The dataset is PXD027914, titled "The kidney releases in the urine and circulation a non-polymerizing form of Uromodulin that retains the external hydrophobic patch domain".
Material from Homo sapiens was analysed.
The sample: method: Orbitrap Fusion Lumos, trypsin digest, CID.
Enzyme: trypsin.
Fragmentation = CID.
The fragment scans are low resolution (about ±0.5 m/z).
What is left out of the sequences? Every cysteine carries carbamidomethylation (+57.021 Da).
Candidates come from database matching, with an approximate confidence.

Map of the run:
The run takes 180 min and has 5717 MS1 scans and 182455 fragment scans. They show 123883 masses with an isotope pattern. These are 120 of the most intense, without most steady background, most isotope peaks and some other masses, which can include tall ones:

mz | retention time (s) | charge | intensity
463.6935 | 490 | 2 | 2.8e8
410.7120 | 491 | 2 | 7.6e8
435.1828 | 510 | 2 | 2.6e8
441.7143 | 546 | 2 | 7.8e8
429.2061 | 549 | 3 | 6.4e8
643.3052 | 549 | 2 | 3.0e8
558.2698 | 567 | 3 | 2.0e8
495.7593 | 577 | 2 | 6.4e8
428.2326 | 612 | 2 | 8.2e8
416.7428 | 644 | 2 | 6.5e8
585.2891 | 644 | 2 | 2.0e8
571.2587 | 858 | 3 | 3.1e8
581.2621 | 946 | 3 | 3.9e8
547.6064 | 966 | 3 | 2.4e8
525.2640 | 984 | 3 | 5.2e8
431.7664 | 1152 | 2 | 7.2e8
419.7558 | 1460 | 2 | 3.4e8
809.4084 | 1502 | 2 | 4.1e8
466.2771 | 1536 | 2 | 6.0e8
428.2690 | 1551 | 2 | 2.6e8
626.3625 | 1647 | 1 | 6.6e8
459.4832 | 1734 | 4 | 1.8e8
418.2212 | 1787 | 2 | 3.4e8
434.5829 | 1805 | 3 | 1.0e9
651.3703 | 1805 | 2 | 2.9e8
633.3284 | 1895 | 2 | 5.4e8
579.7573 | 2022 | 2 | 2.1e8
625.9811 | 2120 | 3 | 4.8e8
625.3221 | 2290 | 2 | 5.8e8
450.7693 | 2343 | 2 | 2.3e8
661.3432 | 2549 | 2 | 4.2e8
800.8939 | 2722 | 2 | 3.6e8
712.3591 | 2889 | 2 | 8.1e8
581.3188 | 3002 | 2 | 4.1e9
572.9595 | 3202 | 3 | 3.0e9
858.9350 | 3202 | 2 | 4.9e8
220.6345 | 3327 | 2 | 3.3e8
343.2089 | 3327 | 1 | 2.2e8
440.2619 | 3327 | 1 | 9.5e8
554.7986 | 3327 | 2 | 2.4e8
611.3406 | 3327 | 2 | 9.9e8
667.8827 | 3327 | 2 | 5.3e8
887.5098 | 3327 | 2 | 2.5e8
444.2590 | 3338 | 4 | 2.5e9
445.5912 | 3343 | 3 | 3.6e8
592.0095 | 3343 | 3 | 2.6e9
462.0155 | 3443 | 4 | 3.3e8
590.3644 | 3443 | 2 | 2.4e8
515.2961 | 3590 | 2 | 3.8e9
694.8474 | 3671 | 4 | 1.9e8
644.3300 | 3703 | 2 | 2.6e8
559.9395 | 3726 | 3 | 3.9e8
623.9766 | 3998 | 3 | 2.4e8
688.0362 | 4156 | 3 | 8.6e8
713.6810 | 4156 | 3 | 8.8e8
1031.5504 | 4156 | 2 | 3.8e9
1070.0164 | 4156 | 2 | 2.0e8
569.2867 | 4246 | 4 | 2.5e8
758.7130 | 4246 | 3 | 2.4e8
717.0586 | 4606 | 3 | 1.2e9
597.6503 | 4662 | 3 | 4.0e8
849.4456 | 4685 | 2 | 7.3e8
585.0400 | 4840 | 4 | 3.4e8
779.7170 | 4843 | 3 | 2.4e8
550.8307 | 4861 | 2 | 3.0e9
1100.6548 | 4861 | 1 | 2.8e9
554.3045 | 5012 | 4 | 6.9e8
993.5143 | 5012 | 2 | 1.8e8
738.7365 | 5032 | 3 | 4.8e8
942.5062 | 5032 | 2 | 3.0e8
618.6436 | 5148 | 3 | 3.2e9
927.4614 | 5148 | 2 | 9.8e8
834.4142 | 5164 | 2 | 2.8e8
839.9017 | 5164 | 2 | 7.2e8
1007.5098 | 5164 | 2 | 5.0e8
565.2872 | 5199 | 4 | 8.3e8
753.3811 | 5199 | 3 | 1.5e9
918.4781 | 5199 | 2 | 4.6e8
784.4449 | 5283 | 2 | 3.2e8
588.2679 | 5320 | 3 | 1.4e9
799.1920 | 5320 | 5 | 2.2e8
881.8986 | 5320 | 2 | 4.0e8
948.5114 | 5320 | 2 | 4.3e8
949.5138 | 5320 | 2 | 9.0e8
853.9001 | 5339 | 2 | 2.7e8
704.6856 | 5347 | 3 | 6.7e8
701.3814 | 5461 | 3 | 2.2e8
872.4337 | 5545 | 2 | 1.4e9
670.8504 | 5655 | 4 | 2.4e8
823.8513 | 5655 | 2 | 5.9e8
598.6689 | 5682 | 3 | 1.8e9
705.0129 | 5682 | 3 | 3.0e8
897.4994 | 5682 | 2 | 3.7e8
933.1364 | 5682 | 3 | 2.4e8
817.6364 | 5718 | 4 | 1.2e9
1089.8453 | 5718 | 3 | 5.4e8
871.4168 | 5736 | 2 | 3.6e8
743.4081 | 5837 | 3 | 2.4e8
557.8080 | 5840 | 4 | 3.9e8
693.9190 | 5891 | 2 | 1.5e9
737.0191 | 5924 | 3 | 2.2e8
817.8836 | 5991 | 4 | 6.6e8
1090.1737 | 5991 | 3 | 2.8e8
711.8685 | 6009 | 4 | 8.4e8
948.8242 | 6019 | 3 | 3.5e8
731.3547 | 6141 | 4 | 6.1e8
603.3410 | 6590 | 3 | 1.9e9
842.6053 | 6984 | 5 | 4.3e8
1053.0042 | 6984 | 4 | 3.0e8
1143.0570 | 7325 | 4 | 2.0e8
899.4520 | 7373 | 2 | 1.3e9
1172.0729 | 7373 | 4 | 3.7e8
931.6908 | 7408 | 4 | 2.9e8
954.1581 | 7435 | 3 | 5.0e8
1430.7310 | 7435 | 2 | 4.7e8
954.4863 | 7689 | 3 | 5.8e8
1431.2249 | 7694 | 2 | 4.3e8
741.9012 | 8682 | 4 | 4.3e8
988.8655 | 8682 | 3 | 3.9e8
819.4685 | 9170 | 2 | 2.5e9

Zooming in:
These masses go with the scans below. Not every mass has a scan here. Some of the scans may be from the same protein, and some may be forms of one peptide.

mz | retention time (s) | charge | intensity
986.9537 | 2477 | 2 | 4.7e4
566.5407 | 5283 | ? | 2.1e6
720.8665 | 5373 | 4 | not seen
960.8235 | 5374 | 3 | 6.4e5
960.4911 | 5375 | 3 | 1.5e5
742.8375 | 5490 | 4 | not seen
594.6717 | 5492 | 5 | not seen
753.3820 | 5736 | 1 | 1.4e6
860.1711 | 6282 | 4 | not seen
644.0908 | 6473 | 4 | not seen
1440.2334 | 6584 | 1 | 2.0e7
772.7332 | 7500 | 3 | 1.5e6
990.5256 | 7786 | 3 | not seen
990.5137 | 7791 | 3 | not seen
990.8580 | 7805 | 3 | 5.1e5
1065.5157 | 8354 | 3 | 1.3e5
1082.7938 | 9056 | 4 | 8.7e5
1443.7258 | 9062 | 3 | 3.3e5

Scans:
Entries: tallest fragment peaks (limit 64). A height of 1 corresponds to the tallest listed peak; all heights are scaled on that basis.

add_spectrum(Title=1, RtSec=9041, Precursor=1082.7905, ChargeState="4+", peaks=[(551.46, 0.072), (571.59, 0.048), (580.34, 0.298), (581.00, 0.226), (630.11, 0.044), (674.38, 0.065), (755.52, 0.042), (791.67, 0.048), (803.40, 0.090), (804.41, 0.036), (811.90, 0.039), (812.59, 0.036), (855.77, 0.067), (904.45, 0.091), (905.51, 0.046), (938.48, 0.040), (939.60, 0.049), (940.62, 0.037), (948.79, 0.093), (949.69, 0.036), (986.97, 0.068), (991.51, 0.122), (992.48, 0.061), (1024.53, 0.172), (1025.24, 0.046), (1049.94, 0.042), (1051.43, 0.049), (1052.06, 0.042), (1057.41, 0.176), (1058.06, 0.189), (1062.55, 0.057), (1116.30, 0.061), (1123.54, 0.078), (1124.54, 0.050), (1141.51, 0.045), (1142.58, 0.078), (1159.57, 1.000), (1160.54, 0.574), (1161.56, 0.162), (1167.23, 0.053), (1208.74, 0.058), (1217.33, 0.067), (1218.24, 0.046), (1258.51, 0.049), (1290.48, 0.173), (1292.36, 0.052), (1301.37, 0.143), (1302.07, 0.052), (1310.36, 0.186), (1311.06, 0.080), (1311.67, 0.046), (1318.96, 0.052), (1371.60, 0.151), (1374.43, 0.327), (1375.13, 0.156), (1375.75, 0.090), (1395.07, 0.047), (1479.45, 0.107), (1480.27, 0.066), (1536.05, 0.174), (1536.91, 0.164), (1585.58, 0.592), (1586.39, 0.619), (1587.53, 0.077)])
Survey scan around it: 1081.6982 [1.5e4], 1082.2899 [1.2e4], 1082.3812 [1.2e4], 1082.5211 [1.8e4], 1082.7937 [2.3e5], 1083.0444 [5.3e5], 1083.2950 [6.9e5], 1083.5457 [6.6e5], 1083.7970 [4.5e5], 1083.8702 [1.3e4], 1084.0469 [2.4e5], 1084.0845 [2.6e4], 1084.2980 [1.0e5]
Fragment ions: y6 (674.38) | y7 (803.40) | y8 (904.45) | y9 (991.51) | y10 (1062.55) | y11 (1159.57) | y11(2+) (580.34) | y12 (1258.51) | y13 (1371.60) | b13(2+) (755.52) | b14(2+) (811.90) | b24(2+) (1374.43) | b26(2+) (1479.45) | b27(2+) (1536.05) | b27(3+) (1024.53) | b28(2+) (1585.58) | b28(3+) (1057.41) | y11-H2O (1141.51) | y17(2+) or b25(3+) (948.79) | y24-H2O(2+) or b23-H2O(2+) (1301.37) | y24(2+) or b23(2+) (1310.36) | y7 13C (804.41) | y8 13C (905.51) | y9 13C (992.48) | y11 13C (1160.54)
Interpretation: ILDDLSPHDQFDLISFSSEATTWKPLLVPASTENVNEAK
Match confidence: 0.90
Protein: Inter-alpha-trypsin inhibitor heavy chain H4 (ITIH4, Q3T052, Bos taurus), a common contaminant

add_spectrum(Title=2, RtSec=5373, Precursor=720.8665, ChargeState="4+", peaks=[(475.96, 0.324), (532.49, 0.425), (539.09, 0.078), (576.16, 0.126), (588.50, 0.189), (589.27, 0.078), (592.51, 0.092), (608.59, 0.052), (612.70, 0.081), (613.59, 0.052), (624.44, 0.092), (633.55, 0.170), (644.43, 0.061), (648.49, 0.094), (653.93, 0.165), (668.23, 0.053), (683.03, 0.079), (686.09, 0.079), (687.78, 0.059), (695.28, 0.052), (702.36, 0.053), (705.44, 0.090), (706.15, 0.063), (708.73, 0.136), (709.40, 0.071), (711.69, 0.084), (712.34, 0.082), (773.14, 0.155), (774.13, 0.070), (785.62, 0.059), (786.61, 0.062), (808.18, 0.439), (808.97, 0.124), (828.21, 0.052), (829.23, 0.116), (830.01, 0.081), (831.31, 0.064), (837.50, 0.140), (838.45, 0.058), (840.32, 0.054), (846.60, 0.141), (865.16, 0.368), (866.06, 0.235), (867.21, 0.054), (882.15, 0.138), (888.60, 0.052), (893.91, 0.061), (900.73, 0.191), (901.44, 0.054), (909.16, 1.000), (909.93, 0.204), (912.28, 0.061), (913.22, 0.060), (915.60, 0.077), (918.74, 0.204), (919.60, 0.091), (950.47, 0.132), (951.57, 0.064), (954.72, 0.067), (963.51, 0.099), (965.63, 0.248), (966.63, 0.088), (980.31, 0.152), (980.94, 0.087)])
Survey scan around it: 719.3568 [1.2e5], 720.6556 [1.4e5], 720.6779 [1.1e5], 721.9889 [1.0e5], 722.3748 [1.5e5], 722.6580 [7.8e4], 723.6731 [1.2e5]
Fragment ions: y13(2+) (702.36) | y15(2+) (808.18) | b5 (624.44) | b7 (837.50) | b8 (950.47) | b8(2+) (475.96) | b9(2+) (532.49) | b11(2+) (633.55) | b16(2+) (882.15) | b6-H2O (705.44) | y25(3+) or y17(2+) (909.16) | b7 13C (838.45) | b8 13C (951.57)
Interpretation: RPQELVNLLSDPDQ[+0.9840]GVEVTGHFETAK
Match confidence: 0.65
Next best: RPQELVNLLSDPDQGVEVTGHFETAK isolated at M+1 - 0.10
Protein: Inter-alpha-trypsin inhibitor heavy chain H4 (ITIH4, Q3T052, Bos taurus), a common contaminant, if the peptide is right

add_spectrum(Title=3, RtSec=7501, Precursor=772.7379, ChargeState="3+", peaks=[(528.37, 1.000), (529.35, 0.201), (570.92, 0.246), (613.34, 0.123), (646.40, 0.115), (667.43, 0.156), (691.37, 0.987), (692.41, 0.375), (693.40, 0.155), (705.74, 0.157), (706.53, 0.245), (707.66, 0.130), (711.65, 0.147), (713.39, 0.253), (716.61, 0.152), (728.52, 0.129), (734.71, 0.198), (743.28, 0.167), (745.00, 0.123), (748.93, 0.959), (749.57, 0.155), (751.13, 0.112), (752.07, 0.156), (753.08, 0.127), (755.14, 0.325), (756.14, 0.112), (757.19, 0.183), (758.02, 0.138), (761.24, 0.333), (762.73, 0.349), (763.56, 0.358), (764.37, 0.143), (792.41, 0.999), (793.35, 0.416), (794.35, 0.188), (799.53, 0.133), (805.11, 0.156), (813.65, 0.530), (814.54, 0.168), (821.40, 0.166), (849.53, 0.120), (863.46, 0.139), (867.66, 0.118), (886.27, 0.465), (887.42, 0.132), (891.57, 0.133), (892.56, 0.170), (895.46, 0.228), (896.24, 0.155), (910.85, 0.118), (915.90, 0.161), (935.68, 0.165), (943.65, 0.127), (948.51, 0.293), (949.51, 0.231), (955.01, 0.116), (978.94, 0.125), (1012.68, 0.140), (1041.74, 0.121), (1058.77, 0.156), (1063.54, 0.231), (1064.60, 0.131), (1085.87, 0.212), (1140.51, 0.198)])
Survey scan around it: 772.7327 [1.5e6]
Fragment ions: y5 (528.37) | y6 (691.37) | y7 (792.41) | y8 (891.57) | y9 (948.51) | y10 (1063.54) | b10 (1140.51) | b10(2+) (570.92) | b13(2+) (713.39) | b14(2+) (762.73) | b15(2+) (813.65) | b17(2+) (943.65) | y5 13C (529.35) | y6 13C (692.41) | y7 13C (793.35) | y10 13C (1064.60)
Interpretation: KAFITN[+0.9840]FSMVIDGVTYPGNIK
Match confidence: 0.80
Protein: Inter-alpha-trypsin inhibitor heavy chain H4 (ITIH4, Q3T052, Bos taurus), a common contaminant, if the peptide is right

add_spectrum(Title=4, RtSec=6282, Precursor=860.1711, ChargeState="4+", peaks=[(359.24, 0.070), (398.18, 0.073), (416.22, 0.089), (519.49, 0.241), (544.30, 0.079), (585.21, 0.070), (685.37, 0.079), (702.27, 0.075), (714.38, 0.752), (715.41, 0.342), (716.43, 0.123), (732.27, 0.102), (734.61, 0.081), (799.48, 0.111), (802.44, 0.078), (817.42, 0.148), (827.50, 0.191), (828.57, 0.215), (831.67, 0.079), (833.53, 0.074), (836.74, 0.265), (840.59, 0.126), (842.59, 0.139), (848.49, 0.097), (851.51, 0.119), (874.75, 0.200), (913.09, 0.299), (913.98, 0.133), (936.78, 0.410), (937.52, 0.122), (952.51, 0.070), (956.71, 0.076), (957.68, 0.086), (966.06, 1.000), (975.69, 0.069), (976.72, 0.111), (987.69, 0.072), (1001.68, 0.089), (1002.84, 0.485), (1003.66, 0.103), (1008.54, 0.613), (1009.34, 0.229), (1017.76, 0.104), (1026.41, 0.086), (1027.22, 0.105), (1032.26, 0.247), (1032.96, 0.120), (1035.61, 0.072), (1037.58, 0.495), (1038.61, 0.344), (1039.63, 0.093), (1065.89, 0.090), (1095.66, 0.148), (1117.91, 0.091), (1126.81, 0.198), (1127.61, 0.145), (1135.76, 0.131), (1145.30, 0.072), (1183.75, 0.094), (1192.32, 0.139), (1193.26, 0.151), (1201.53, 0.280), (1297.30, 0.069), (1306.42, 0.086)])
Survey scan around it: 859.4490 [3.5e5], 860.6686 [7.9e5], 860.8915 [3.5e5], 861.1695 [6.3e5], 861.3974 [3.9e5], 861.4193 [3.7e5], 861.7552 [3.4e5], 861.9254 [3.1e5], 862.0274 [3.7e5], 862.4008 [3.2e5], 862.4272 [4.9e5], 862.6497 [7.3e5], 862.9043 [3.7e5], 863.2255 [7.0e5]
Fragment ions: y6 (714.38) | y7 (827.50) | y9 (1037.58) | y9(2+) (519.49) | y17(2+) (976.72) | y22(3+) (874.75) | y23(3+) (913.09) | y24(3+) (936.78) | y26(3+) (1008.54) | y28(3+) (1065.89) | b5 (416.22) | b6 (544.30) | b8 (702.27) | b9 (817.42) | b19(2+) (1035.61) | b21(2+) (1135.76) | b24(2+) (1306.42) | b5-H2O (398.18) | b16-H2O(2+) (848.49) | b24-H2O(2+) (1297.30) | b11-NH3 or b19-H2O(2+) (1026.41) | a12 or b22(2+) (1201.53) | y6 13C (715.41) | y9 13C (1038.61)
Interpretation: GGETAQSADPQ[+0.9840]WEQLNNKNLSMPLLPADFHK
Match confidence: 0.25
Next best: GGETAQSADPQWEQ[+0.9840]LNNKNLSMPLLPADFHK - 0.20; GGETAQSADPQWEQLNNKNLSMPLLPADFHK isolated at M+1 - 0.20; GGETAQSADPQWEQLNNKN[+0.9840]LSMPLLPADFHK - 0.10
Protein: Heparin cofactor 2 (SERPIND1, P05546), if the peptide is right

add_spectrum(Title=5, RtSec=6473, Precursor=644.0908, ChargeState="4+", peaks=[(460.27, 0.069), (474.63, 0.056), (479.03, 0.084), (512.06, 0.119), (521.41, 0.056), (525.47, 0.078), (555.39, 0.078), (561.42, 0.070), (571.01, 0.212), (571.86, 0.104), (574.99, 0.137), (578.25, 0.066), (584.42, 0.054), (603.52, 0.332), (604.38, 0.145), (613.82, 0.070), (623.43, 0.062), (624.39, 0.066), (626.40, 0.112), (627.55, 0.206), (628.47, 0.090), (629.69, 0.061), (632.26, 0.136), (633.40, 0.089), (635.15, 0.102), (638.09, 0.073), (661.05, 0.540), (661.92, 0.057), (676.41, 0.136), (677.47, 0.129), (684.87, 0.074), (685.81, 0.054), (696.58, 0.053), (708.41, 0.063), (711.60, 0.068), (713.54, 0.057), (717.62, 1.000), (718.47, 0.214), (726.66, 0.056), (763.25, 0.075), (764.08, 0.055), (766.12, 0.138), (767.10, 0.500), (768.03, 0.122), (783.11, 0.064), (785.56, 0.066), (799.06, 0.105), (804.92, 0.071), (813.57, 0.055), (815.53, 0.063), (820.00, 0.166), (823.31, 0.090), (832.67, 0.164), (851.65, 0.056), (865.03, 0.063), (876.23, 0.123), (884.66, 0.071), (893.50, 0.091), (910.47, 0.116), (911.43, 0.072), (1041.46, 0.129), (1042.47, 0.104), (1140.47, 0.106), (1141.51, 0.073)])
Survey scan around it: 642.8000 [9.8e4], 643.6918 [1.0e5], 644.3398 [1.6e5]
Fragment ions: y7 (785.56) | y10(2+) (574.99) | y11(2+) (603.52) | y12(2+) (661.05) | y13(2+) (717.62) | y14(2+) (767.10) | y15(2+) (832.67) | y16(2+) (876.23) | b4 (460.27) | b5 (561.42) | b6 (676.41) | b7 (823.31) | b8 (910.47) | b9 (1041.46) | b10 (1140.47) | b10(2+) (571.01) | b11(2+) (627.55) | b12(2+) (684.87) | b13(2+) (713.54) | b15(2+) (813.57) | b8-NH3 (893.50) | b8 13C (911.43) | b9 13C (1042.47) | b10 13C (1141.51)
Interpretation: KAFITN[+0.9840]FSMVIDGVTYPGNIKEK
Match confidence: 0.98
Protein: Inter-alpha-trypsin inhibitor heavy chain H4 (ITIH4, Q3T052, Bos taurus), a common contaminant

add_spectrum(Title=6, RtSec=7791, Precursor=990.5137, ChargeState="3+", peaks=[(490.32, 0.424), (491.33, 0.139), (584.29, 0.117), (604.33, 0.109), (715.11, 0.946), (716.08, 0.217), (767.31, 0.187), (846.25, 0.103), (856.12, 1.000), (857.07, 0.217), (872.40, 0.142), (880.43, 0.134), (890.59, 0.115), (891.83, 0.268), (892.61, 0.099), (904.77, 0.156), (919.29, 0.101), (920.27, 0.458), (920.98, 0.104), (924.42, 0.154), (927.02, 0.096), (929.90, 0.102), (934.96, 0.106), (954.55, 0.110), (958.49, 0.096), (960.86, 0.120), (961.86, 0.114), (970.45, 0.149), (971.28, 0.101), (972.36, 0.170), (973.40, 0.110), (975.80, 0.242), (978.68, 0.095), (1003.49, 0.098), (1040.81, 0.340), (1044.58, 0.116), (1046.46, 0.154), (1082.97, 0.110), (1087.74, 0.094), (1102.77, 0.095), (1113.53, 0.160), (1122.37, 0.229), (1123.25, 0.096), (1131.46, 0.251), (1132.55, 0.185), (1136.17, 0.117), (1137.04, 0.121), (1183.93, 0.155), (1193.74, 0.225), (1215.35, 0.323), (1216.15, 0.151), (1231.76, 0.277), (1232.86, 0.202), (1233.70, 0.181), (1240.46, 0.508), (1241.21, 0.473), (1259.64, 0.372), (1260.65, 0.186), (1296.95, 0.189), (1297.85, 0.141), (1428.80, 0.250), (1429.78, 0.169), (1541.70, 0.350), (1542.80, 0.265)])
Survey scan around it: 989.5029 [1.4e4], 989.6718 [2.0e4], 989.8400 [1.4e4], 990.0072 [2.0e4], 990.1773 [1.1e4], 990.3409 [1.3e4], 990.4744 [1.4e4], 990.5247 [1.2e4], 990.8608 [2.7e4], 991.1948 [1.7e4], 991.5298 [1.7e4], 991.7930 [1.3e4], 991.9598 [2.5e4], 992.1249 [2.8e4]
Fragment ions: y5 (604.33) | y6 (767.31) | y7 (880.43) | y12 (1428.80) | y12(2+) (715.11) | y15(2+) (856.12) | y16(2+) (920.27) | y18(2+) (1040.81) | y19(2+) (1122.37) | y20(2+) (1215.35) | b7 (1003.49) | b8 (1131.46) | b9 (1259.64) | b12 (1541.70) | b19(2+) (1183.93) | b6-H2O (872.40) | b8 13C (1132.55) | b9 13C (1260.65) | y12 13C (1429.78) | b12 13C (1542.80)
Interpretation: TYLYWYLQKPGQPPQLLIYEVSNR
Match confidence: 0.90
Protein: Immunoglobulin kappa variable 2D-29 (IGKV2D-29, A0A075B6S2)

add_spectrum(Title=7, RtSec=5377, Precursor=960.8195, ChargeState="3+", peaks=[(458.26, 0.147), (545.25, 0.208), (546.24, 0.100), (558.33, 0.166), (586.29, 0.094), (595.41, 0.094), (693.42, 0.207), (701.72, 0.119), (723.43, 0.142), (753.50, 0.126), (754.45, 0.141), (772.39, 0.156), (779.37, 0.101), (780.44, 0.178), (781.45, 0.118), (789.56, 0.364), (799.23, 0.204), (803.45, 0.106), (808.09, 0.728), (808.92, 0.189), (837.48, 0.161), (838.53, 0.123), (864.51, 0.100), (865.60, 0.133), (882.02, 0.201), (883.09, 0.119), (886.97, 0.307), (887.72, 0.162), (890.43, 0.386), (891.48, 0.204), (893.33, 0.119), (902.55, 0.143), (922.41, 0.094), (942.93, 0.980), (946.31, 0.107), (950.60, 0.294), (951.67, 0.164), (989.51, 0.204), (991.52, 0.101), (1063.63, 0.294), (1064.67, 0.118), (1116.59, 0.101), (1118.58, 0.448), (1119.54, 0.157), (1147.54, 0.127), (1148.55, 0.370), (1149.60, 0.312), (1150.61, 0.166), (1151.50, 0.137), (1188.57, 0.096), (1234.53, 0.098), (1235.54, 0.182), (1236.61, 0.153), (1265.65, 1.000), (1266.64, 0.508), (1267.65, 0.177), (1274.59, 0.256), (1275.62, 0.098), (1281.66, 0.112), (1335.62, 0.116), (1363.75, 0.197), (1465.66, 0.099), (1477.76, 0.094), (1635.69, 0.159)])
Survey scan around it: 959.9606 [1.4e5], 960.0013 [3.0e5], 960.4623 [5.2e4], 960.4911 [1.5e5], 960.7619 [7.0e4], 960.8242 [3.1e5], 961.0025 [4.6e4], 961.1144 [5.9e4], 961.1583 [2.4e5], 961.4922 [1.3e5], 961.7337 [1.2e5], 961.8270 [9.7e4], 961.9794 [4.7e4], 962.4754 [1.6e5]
Fragment ions: y5 (595.41) | y7 (789.56) | y8 (890.43) | y9 (989.51) | y10 (1118.58) | y12 (1274.59) | y13(2+) (701.72) | y15(2+) (808.09) | y16(2+) (865.60) | b6 (723.43) | b12 (1363.75) | b16(2+) (882.02) | b23(2+) (1281.66) | y7-NH3 (772.39) | y8 13C (891.48) | y10 13C (1119.54) | y12 13C (1275.62)
Interpretation: RPQELVN[+0.9840]LLSDPDQGVEVTGHFETAK
Match confidence: 0.30
Next best: RPQELVNLLSDPDQ[+0.9840]GVEVTGHFETAK - 0.30; RPQELVNLLSDPDQGVEVTGHFETAK isolated at M+1 - 0.15
Protein: Inter-alpha-trypsin inhibitor heavy chain H4 (ITIH4, Q3T052, Bos taurus), a common contaminant, if the peptide is right

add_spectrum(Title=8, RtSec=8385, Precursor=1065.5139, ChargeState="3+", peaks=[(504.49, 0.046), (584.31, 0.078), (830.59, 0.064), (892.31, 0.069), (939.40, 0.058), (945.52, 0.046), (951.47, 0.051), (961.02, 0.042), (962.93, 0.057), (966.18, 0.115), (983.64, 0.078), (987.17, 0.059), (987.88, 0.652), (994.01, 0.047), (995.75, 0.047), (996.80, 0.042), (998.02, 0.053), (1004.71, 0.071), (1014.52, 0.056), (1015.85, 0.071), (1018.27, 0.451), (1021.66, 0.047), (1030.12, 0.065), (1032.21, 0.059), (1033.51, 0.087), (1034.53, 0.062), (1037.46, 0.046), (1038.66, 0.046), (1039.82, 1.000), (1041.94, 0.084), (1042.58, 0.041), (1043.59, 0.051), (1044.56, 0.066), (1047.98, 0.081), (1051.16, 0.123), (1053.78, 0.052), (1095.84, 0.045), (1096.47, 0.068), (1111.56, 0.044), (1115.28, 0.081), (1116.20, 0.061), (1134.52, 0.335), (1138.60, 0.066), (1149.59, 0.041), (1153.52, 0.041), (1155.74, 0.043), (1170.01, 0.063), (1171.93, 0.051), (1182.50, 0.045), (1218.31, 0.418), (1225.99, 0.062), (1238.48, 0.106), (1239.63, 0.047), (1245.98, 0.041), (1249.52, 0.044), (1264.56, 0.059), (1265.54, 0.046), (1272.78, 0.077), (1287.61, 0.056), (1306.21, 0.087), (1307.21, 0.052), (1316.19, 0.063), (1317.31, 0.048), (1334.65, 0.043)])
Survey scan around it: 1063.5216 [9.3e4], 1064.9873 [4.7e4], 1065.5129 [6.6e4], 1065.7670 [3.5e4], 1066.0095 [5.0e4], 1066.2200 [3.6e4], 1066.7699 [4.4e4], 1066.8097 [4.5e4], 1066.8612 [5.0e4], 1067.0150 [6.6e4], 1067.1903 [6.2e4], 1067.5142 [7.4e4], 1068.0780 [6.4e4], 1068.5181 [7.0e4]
Fragment ions: none made
Interpretation: not identified

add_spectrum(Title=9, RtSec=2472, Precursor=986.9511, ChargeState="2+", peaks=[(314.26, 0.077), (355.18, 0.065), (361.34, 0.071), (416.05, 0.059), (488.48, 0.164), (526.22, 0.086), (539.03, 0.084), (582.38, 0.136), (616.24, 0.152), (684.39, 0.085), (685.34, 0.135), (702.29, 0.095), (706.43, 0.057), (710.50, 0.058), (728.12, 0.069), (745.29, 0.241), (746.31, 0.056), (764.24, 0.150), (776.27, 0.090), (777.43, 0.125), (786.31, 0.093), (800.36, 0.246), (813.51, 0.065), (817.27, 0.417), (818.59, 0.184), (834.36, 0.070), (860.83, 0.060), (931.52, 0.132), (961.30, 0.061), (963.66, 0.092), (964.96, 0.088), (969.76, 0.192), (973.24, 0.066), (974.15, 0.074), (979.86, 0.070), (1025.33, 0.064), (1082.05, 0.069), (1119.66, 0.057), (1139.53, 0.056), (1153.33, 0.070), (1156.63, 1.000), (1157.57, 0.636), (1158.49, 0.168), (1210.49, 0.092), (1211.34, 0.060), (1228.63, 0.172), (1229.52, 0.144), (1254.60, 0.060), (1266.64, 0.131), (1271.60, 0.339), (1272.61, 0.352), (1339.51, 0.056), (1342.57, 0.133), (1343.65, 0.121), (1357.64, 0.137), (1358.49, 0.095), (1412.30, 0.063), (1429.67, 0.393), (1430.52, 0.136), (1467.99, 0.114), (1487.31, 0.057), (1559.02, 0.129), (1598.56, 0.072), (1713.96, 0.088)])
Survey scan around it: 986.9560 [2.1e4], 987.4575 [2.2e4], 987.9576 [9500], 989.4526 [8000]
Fragment ions: y4 (488.48) | y5 (616.24) | y6 (745.29) | y7 (931.52) | y9 (1156.63) | y10 (1271.60) | y11 (1342.57) | y12 (1429.67) | b5 (416.05) | b8 (702.29) | b9 (817.27) | b12 (1228.63) | b13 (1357.64) | b15 (1598.56) | y9-NH3 (1139.53) | y10-NH3 (1254.60) | y12-H2O(2+) (706.43) | b6-H2O (526.22) | b8-H2O (684.39) | b8-NH3 (685.34) | b9-NH3 (800.36) | b11-NH3 (1025.33) | b12-H2O (1210.49) | b13-H2O (1339.51) | y6 13C (746.31) | y9 13C (1157.57) | b12-H2O 13C (1211.34) | b12 13C (1229.52) | y11 13C (1343.65) | b13 13C (1358.49) | y12 13C (1430.52)
Interpretation: GGETAQSADPQWEQLNNK
Match confidence: 0.99
Protein: Heparin cofactor 2 (SERPIND1, P05546)

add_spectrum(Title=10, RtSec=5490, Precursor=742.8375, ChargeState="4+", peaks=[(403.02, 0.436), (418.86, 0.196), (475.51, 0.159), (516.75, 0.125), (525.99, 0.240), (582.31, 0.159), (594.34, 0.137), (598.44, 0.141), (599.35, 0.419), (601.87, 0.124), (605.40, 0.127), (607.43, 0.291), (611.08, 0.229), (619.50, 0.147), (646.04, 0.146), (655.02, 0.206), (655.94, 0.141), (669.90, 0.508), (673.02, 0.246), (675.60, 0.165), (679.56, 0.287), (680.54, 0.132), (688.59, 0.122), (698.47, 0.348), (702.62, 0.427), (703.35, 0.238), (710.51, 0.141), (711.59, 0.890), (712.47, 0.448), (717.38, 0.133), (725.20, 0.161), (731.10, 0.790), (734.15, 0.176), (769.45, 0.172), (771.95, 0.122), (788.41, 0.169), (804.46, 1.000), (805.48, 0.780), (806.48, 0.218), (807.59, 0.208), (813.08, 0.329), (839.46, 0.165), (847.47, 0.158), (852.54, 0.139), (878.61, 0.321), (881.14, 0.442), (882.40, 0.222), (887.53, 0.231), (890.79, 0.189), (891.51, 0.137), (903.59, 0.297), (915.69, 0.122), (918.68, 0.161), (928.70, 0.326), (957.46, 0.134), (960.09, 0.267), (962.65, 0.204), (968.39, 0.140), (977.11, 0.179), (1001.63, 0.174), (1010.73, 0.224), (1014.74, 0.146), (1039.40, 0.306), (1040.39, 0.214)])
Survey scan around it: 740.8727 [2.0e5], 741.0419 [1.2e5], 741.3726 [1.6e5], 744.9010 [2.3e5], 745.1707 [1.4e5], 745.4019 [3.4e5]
Fragment ions: y4 (582.31) | y6 (839.46) | y7 (968.39) | y8 (1039.40) | y13(2+) (813.08) | y14(2+) (878.61) | y15(2+) (960.09) | y16(2+) (1010.73) | y22(3+) (928.70) | b7(2+) (418.86) | b9(2+) (525.99) | b10(2+) (607.43) | b14(2+) (847.47) | b6-H2O (703.35) | y5 or y17(3+) (711.59) | y8 13C (1040.39)
Interpretation: GQLHREN[+0.9840]ITYMMMSHVAEQEEMFR
Match confidence: 0.50
Next best: GQ[+0.9840]LHRENITYMMMSHVAEQEEMFR - 0.45
Protein: Inter-alpha-trypsin inhibitor heavy chain H4 (ITIH4, Q3T052, Bos taurus), a common contaminant

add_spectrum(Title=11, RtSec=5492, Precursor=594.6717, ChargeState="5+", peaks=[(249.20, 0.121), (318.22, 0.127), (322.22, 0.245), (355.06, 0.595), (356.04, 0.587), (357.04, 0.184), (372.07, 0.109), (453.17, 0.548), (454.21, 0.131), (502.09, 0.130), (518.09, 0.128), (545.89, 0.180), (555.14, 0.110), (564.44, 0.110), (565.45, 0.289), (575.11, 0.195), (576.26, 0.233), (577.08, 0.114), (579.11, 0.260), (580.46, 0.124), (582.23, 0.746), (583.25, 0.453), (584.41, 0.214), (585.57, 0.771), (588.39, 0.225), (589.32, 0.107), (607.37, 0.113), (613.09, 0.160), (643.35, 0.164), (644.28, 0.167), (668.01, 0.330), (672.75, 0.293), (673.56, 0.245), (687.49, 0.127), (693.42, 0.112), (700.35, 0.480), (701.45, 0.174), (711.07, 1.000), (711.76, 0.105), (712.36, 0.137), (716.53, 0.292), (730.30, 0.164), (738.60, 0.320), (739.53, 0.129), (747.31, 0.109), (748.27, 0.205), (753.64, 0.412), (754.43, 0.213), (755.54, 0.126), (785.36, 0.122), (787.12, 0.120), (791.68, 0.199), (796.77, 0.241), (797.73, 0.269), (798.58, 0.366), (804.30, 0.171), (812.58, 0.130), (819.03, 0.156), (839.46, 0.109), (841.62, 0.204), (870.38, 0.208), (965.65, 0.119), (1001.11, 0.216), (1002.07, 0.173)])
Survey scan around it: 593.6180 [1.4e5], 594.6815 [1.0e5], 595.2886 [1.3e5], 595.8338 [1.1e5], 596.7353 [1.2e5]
Fragment ions: y2 (322.22) | y3 (453.17) | y4 (582.23) | y12(2+) (747.31) | b10(2+) (607.37) | b12(2+) (738.60) | b16(2+) (965.65) | b17(2+) (1001.11) | b19(3+) (753.64) | b5-NH3 (576.26) | b17(3+) or y16-H2O(3+) (668.01) | y5 or b18(3+) (711.07) | y3 13C (454.21) | b5-NH3 13C (577.08)
Interpretation: GQ[+0.9840]LHRENITYMMMSHVAEQEEMFR isolated at M+1
Match confidence: 0.90
Protein: Inter-alpha-trypsin inhibitor heavy chain H4 (ITIH4, Q3T052, Bos taurus), a common contaminant

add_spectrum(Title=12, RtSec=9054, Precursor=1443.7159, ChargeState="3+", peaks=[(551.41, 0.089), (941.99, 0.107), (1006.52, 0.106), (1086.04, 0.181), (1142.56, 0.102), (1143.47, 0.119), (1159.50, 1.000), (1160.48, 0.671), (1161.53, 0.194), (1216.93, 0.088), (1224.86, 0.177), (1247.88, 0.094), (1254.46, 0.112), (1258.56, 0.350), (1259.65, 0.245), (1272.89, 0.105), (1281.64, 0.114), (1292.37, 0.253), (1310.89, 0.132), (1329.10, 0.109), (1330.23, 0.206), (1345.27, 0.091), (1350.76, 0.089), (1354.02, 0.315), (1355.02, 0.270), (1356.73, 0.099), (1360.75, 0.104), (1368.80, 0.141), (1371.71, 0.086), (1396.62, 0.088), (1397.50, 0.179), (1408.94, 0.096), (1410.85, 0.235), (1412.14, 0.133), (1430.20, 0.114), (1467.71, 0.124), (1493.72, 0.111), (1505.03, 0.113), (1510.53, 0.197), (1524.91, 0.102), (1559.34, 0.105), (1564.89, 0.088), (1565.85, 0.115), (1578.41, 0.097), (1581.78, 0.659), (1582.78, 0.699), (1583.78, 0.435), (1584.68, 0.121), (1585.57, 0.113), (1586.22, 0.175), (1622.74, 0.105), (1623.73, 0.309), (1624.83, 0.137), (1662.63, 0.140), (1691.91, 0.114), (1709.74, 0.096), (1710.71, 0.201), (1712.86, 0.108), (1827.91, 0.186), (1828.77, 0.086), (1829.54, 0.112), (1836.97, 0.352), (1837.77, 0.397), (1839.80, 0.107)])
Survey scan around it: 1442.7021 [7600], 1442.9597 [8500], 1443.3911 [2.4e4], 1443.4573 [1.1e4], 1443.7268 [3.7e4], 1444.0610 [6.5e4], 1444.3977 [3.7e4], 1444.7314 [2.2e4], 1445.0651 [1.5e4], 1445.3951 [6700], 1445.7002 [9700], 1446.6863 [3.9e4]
Fragment ions: y15 (1582.78) | y20(2+) (1086.04) | y24(2+) (1310.89) | y25(2+) (1354.02) | y26(2+) (1410.85) | y28(2+) (1524.91) | y30(2+) (1662.63) | y33(2+) (1836.97) | y36(3+) (1330.23) | b9 (1006.52) | b11 (1281.64) | b12 (1396.62) | b14 (1622.74) | b15 (1709.74) | b22(2+) (1216.93) | b31(2+) (1712.86) | y11-NH3 (1143.47) | y15-NH3 (1565.85) | y25-H2O(2+) (1345.27) | b16-NH3 (1839.80) | y11-H2O or b31(3+) (1142.56) | y14-H2O or y27(2+) (1467.71) | y16 or y31-H2O(2+) (1710.71) | b33(2+) or y33-H2O(2+) (1827.91) | y15 13C (1583.78)
Interpretation: ILDDLSPHDQFDLISFSSEATTWKPLLVPASTENVN[+0.9840]EAK
Match confidence: 0.45
Next best: ILDDLSPHDQFDLISFSSEATTWKPLLVPASTEN[+0.9840]VNEAK - 0.40
Protein: Inter-alpha-trypsin inhibitor heavy chain H4 (ITIH4, Q3T052, Bos taurus), a common contaminant

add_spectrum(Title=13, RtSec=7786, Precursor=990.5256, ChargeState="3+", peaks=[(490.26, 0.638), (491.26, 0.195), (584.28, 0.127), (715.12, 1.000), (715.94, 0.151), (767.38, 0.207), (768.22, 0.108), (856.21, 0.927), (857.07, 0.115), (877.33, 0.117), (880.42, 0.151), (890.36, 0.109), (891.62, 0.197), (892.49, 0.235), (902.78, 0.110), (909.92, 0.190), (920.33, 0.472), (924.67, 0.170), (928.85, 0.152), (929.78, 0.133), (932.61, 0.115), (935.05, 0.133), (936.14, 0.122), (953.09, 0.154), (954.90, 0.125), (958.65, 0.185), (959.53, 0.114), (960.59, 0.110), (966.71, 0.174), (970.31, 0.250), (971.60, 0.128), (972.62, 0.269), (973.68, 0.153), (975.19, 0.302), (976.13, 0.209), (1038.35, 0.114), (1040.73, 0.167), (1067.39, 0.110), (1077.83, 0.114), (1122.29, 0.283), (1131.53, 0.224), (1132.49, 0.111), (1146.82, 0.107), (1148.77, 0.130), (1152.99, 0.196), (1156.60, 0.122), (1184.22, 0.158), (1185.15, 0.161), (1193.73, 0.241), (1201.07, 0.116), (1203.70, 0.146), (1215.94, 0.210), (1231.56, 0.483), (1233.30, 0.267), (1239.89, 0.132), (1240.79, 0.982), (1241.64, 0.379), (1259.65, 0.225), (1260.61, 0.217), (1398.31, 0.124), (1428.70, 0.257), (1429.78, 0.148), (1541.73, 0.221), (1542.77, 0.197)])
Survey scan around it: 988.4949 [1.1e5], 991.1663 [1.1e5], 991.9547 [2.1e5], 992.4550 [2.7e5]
Same precursor as scan 6 and at about the same time. Recurring here: that scan's y6, y7, y12, y12(2+), y15(2+), y16(2+), y18(2+) and y19(2+).
Fragment ions: y6 (767.38) | y7 (880.42) | y12 (1428.70) | y12(2+) (715.12) | y15(2+) (856.21) | y16(2+) (920.33) | y18(2+) (1040.73) | y19(2+) (1122.29) | y22(3+) (902.78) | b6 (890.36) | b8 (1131.53) | b9 (1259.65) | b12 (1541.73) | b15(2+) (932.61) | b23(2+) (1398.31) | y17-H2O(2+) (975.19) | y6 13C (768.22) | b8 13C (1132.49) | b9 13C (1260.61) | y12 13C (1429.78) | b12 13C (1542.77)
Interpretation: TYLYWYLQKPGQPPQLLIYEVSNR
Match confidence: 0.90
Protein: Immunoglobulin kappa variable 2D-29 (IGKV2D-29, A0A075B6S2)

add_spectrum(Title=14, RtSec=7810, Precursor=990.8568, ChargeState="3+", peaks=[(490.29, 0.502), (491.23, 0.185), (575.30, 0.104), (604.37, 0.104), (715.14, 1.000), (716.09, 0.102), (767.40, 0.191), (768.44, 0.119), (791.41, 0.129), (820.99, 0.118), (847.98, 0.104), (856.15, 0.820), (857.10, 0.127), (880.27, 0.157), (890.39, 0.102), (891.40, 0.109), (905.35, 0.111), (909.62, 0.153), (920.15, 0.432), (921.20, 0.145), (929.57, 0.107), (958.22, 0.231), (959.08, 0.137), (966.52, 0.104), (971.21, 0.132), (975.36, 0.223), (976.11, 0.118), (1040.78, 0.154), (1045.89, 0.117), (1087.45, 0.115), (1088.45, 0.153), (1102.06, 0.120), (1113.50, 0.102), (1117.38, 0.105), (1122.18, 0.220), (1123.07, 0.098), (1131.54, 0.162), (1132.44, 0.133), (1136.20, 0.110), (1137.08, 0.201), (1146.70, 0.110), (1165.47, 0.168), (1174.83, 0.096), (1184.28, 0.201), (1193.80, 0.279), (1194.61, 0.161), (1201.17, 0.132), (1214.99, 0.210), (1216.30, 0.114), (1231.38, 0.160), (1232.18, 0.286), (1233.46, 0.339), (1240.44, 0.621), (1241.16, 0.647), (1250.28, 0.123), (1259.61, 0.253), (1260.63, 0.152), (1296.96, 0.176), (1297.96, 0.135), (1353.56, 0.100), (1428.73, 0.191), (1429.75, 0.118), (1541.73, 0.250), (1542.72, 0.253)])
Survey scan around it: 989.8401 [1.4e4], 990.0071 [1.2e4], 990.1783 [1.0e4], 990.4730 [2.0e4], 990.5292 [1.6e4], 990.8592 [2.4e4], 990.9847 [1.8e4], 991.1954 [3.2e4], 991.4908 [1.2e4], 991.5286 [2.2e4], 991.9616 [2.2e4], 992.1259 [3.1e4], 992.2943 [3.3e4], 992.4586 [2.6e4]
Fragment ions: y5 (604.37) | y6 (767.40) | y12 (1428.73) | y12(2+) (715.14) | y15(2+) (856.15) | y16(2+) (920.15) | y18(2+) (1040.78) | y19(2+) (1122.18) | y20(2+) (1214.99) | b6 (890.39) | b8 (1131.54) | b9 (1259.61) | b12 (1541.73) | b18(2+) (1102.06) | b8-H2O (1113.50) | y6 13C (768.44) | b8 13C (1132.44) | b9 13C (1260.63) | y12 13C (1429.75) | b12 13C (1542.72)
Interpretation: TYLYWYLQKPGQPPQLLIYEVSNR isolated at M+1
Match confidence: 0.90
Protein: Immunoglobulin kappa variable 2D-29 (IGKV2D-29, A0A075B6S2)

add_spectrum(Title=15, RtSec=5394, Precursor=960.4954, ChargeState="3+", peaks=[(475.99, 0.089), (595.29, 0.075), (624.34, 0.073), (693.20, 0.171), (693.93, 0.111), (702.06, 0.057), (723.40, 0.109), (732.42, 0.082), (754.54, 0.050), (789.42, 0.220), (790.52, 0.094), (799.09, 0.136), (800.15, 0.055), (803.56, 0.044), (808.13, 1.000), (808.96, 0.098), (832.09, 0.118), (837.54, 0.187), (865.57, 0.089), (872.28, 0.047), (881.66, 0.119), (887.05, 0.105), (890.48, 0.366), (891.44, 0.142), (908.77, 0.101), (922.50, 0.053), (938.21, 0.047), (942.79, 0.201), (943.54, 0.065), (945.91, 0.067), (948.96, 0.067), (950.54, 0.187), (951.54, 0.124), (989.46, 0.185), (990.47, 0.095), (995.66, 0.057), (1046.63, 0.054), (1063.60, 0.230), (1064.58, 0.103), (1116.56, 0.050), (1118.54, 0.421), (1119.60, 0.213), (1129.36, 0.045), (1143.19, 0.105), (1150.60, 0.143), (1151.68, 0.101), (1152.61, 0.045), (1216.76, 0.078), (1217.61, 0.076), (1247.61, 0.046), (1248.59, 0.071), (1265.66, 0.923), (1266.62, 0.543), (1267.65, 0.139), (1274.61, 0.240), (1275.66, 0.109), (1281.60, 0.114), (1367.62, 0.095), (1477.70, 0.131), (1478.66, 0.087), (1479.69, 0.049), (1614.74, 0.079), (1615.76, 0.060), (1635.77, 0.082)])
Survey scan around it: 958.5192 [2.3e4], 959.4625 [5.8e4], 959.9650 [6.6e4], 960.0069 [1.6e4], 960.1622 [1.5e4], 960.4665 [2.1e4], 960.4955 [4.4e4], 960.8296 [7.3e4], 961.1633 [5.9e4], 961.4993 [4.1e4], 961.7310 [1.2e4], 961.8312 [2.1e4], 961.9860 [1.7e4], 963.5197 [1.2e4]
Fragment ions: y5 (595.29) | y6 (732.42) | y7 (789.42) | y8 (890.48) | y9 (989.46) | y10 (1118.54) | y12 (1274.61) | y13(2+) (702.06) | y15 (1614.74) | y15(2+) (808.13) | y16(2+) (865.57) | b5 (624.34) | b6 (723.40) | b7 (837.54) | b8 (950.54) | b8(2+) (475.99) | b9 (1063.60) | b10 (1150.60) | b11 (1265.66) | b13 (1477.70) | b14(2+) (803.56) | b15(2+) (832.09) | b16(2+) (881.66) | b17(2+) (945.91) | b18(2+) (995.66) | b21(2+) (1143.19) | b22(2+) (1216.76) | b23(2+) (1281.60) | b25(2+) (1367.62) | y15-H2O(2+) (799.09) | b11-H2O (1247.61) | b11-NH3 (1248.59) | a8 (922.50) | y25(3+) or y17(2+) (908.77) | y7 13C (790.52) | y8 13C (891.44) | b8 13C (951.54) | y9 13C (990.47) | b9 13C (1064.58) | y10 13C (1119.60) | b10 13C (1151.68) | b11 13C (1266.62) | y12 13C (1275.66) | b13 13C (1478.66) | y15 13C (1615.76)
Interpretation: RPQELVNLLSDPDQGVEVTGHFETAK
Match confidence: 0.99
Protein: Inter-alpha-trypsin inhibitor heavy chain H4 (ITIH4, Q3T052, Bos taurus), a common contaminant

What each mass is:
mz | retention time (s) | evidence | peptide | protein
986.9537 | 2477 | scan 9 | GGETAQSADPQWEQLNNK | SERPIND1
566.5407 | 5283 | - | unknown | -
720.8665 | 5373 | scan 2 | RPQELVNLLSDPDQ[+0.9840]GVEVTGHFETAK (uncertain) | ITIH4 of Bos taurus, a contaminant, if the peptide is right
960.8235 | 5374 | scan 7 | RPQELVN[+0.9840]LLSDPDQGVEVTGHFETAK (only a guess) | ITIH4 of Bos taurus, a contaminant, if the peptide is right
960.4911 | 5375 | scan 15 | RPQELVNLLSDPDQGVEVTGHFETAK | ITIH4 of Bos taurus, a contaminant
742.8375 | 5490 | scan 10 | GQLHREN[+0.9840]ITYMMMSHVAEQEEMFR (site uncertain) | ITIH4 of Bos taurus, a contaminant
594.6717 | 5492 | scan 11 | GQ[+0.9840]LHRENITYMMMSHVAEQEEMFR isolated at M+1 | ITIH4 of Bos taurus, a contaminant
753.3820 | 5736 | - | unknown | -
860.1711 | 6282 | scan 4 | GGETAQSADPQ[+0.9840]WEQLNNKNLSMPLLPADFHK (only a guess) | SERPIND1, if the peptide is right
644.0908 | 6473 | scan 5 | KAFITN[+0.9840]FSMVIDGVTYPGNIKEK | ITIH4 of Bos taurus, a contaminant
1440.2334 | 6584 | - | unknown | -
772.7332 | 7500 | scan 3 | KAFITN[+0.9840]FSMVIDGVTYPGNIK (uncertain) | ITIH4 of Bos taurus, a contaminant, if the peptide is right
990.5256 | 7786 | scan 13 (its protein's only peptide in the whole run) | TYLYWYLQKPGQPPQLLIYEVSNR | IGKV2D-29 (rests on one peptide)
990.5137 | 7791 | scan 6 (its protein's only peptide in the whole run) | TYLYWYLQKPGQPPQLLIYEVSNR | IGKV2D-29 (rests on one peptide)
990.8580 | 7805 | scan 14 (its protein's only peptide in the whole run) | TYLYWYLQKPGQPPQLLIYEVSNR isolated at M+1 | IGKV2D-29 (rests on one peptide)
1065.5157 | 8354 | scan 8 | unknown | -
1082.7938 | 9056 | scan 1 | ILDDLSPHDQFDLISFSSEATTWKPLLVPASTENVNEAK | ITIH4 of Bos taurus, a contaminant
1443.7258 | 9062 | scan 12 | ILDDLSPHDQFDLISFSSEATTWKPLLVPASTENVN[+0.9840]EAK (site uncertain) | ITIH4 of Bos taurus, a contaminant

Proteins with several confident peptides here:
- Scans 1, 5, 10, 11, 12 and 15: 4 peptides of Inter-alpha-trypsin inhibitor heavy chain H4 (ITIH4, Q3T052, Bos taurus), a common contaminant. These scans cover residues 77-99, 301-339, 512-535 and 738-763 of its 916 residues. Scans 2, 3 and 7 may belong here too.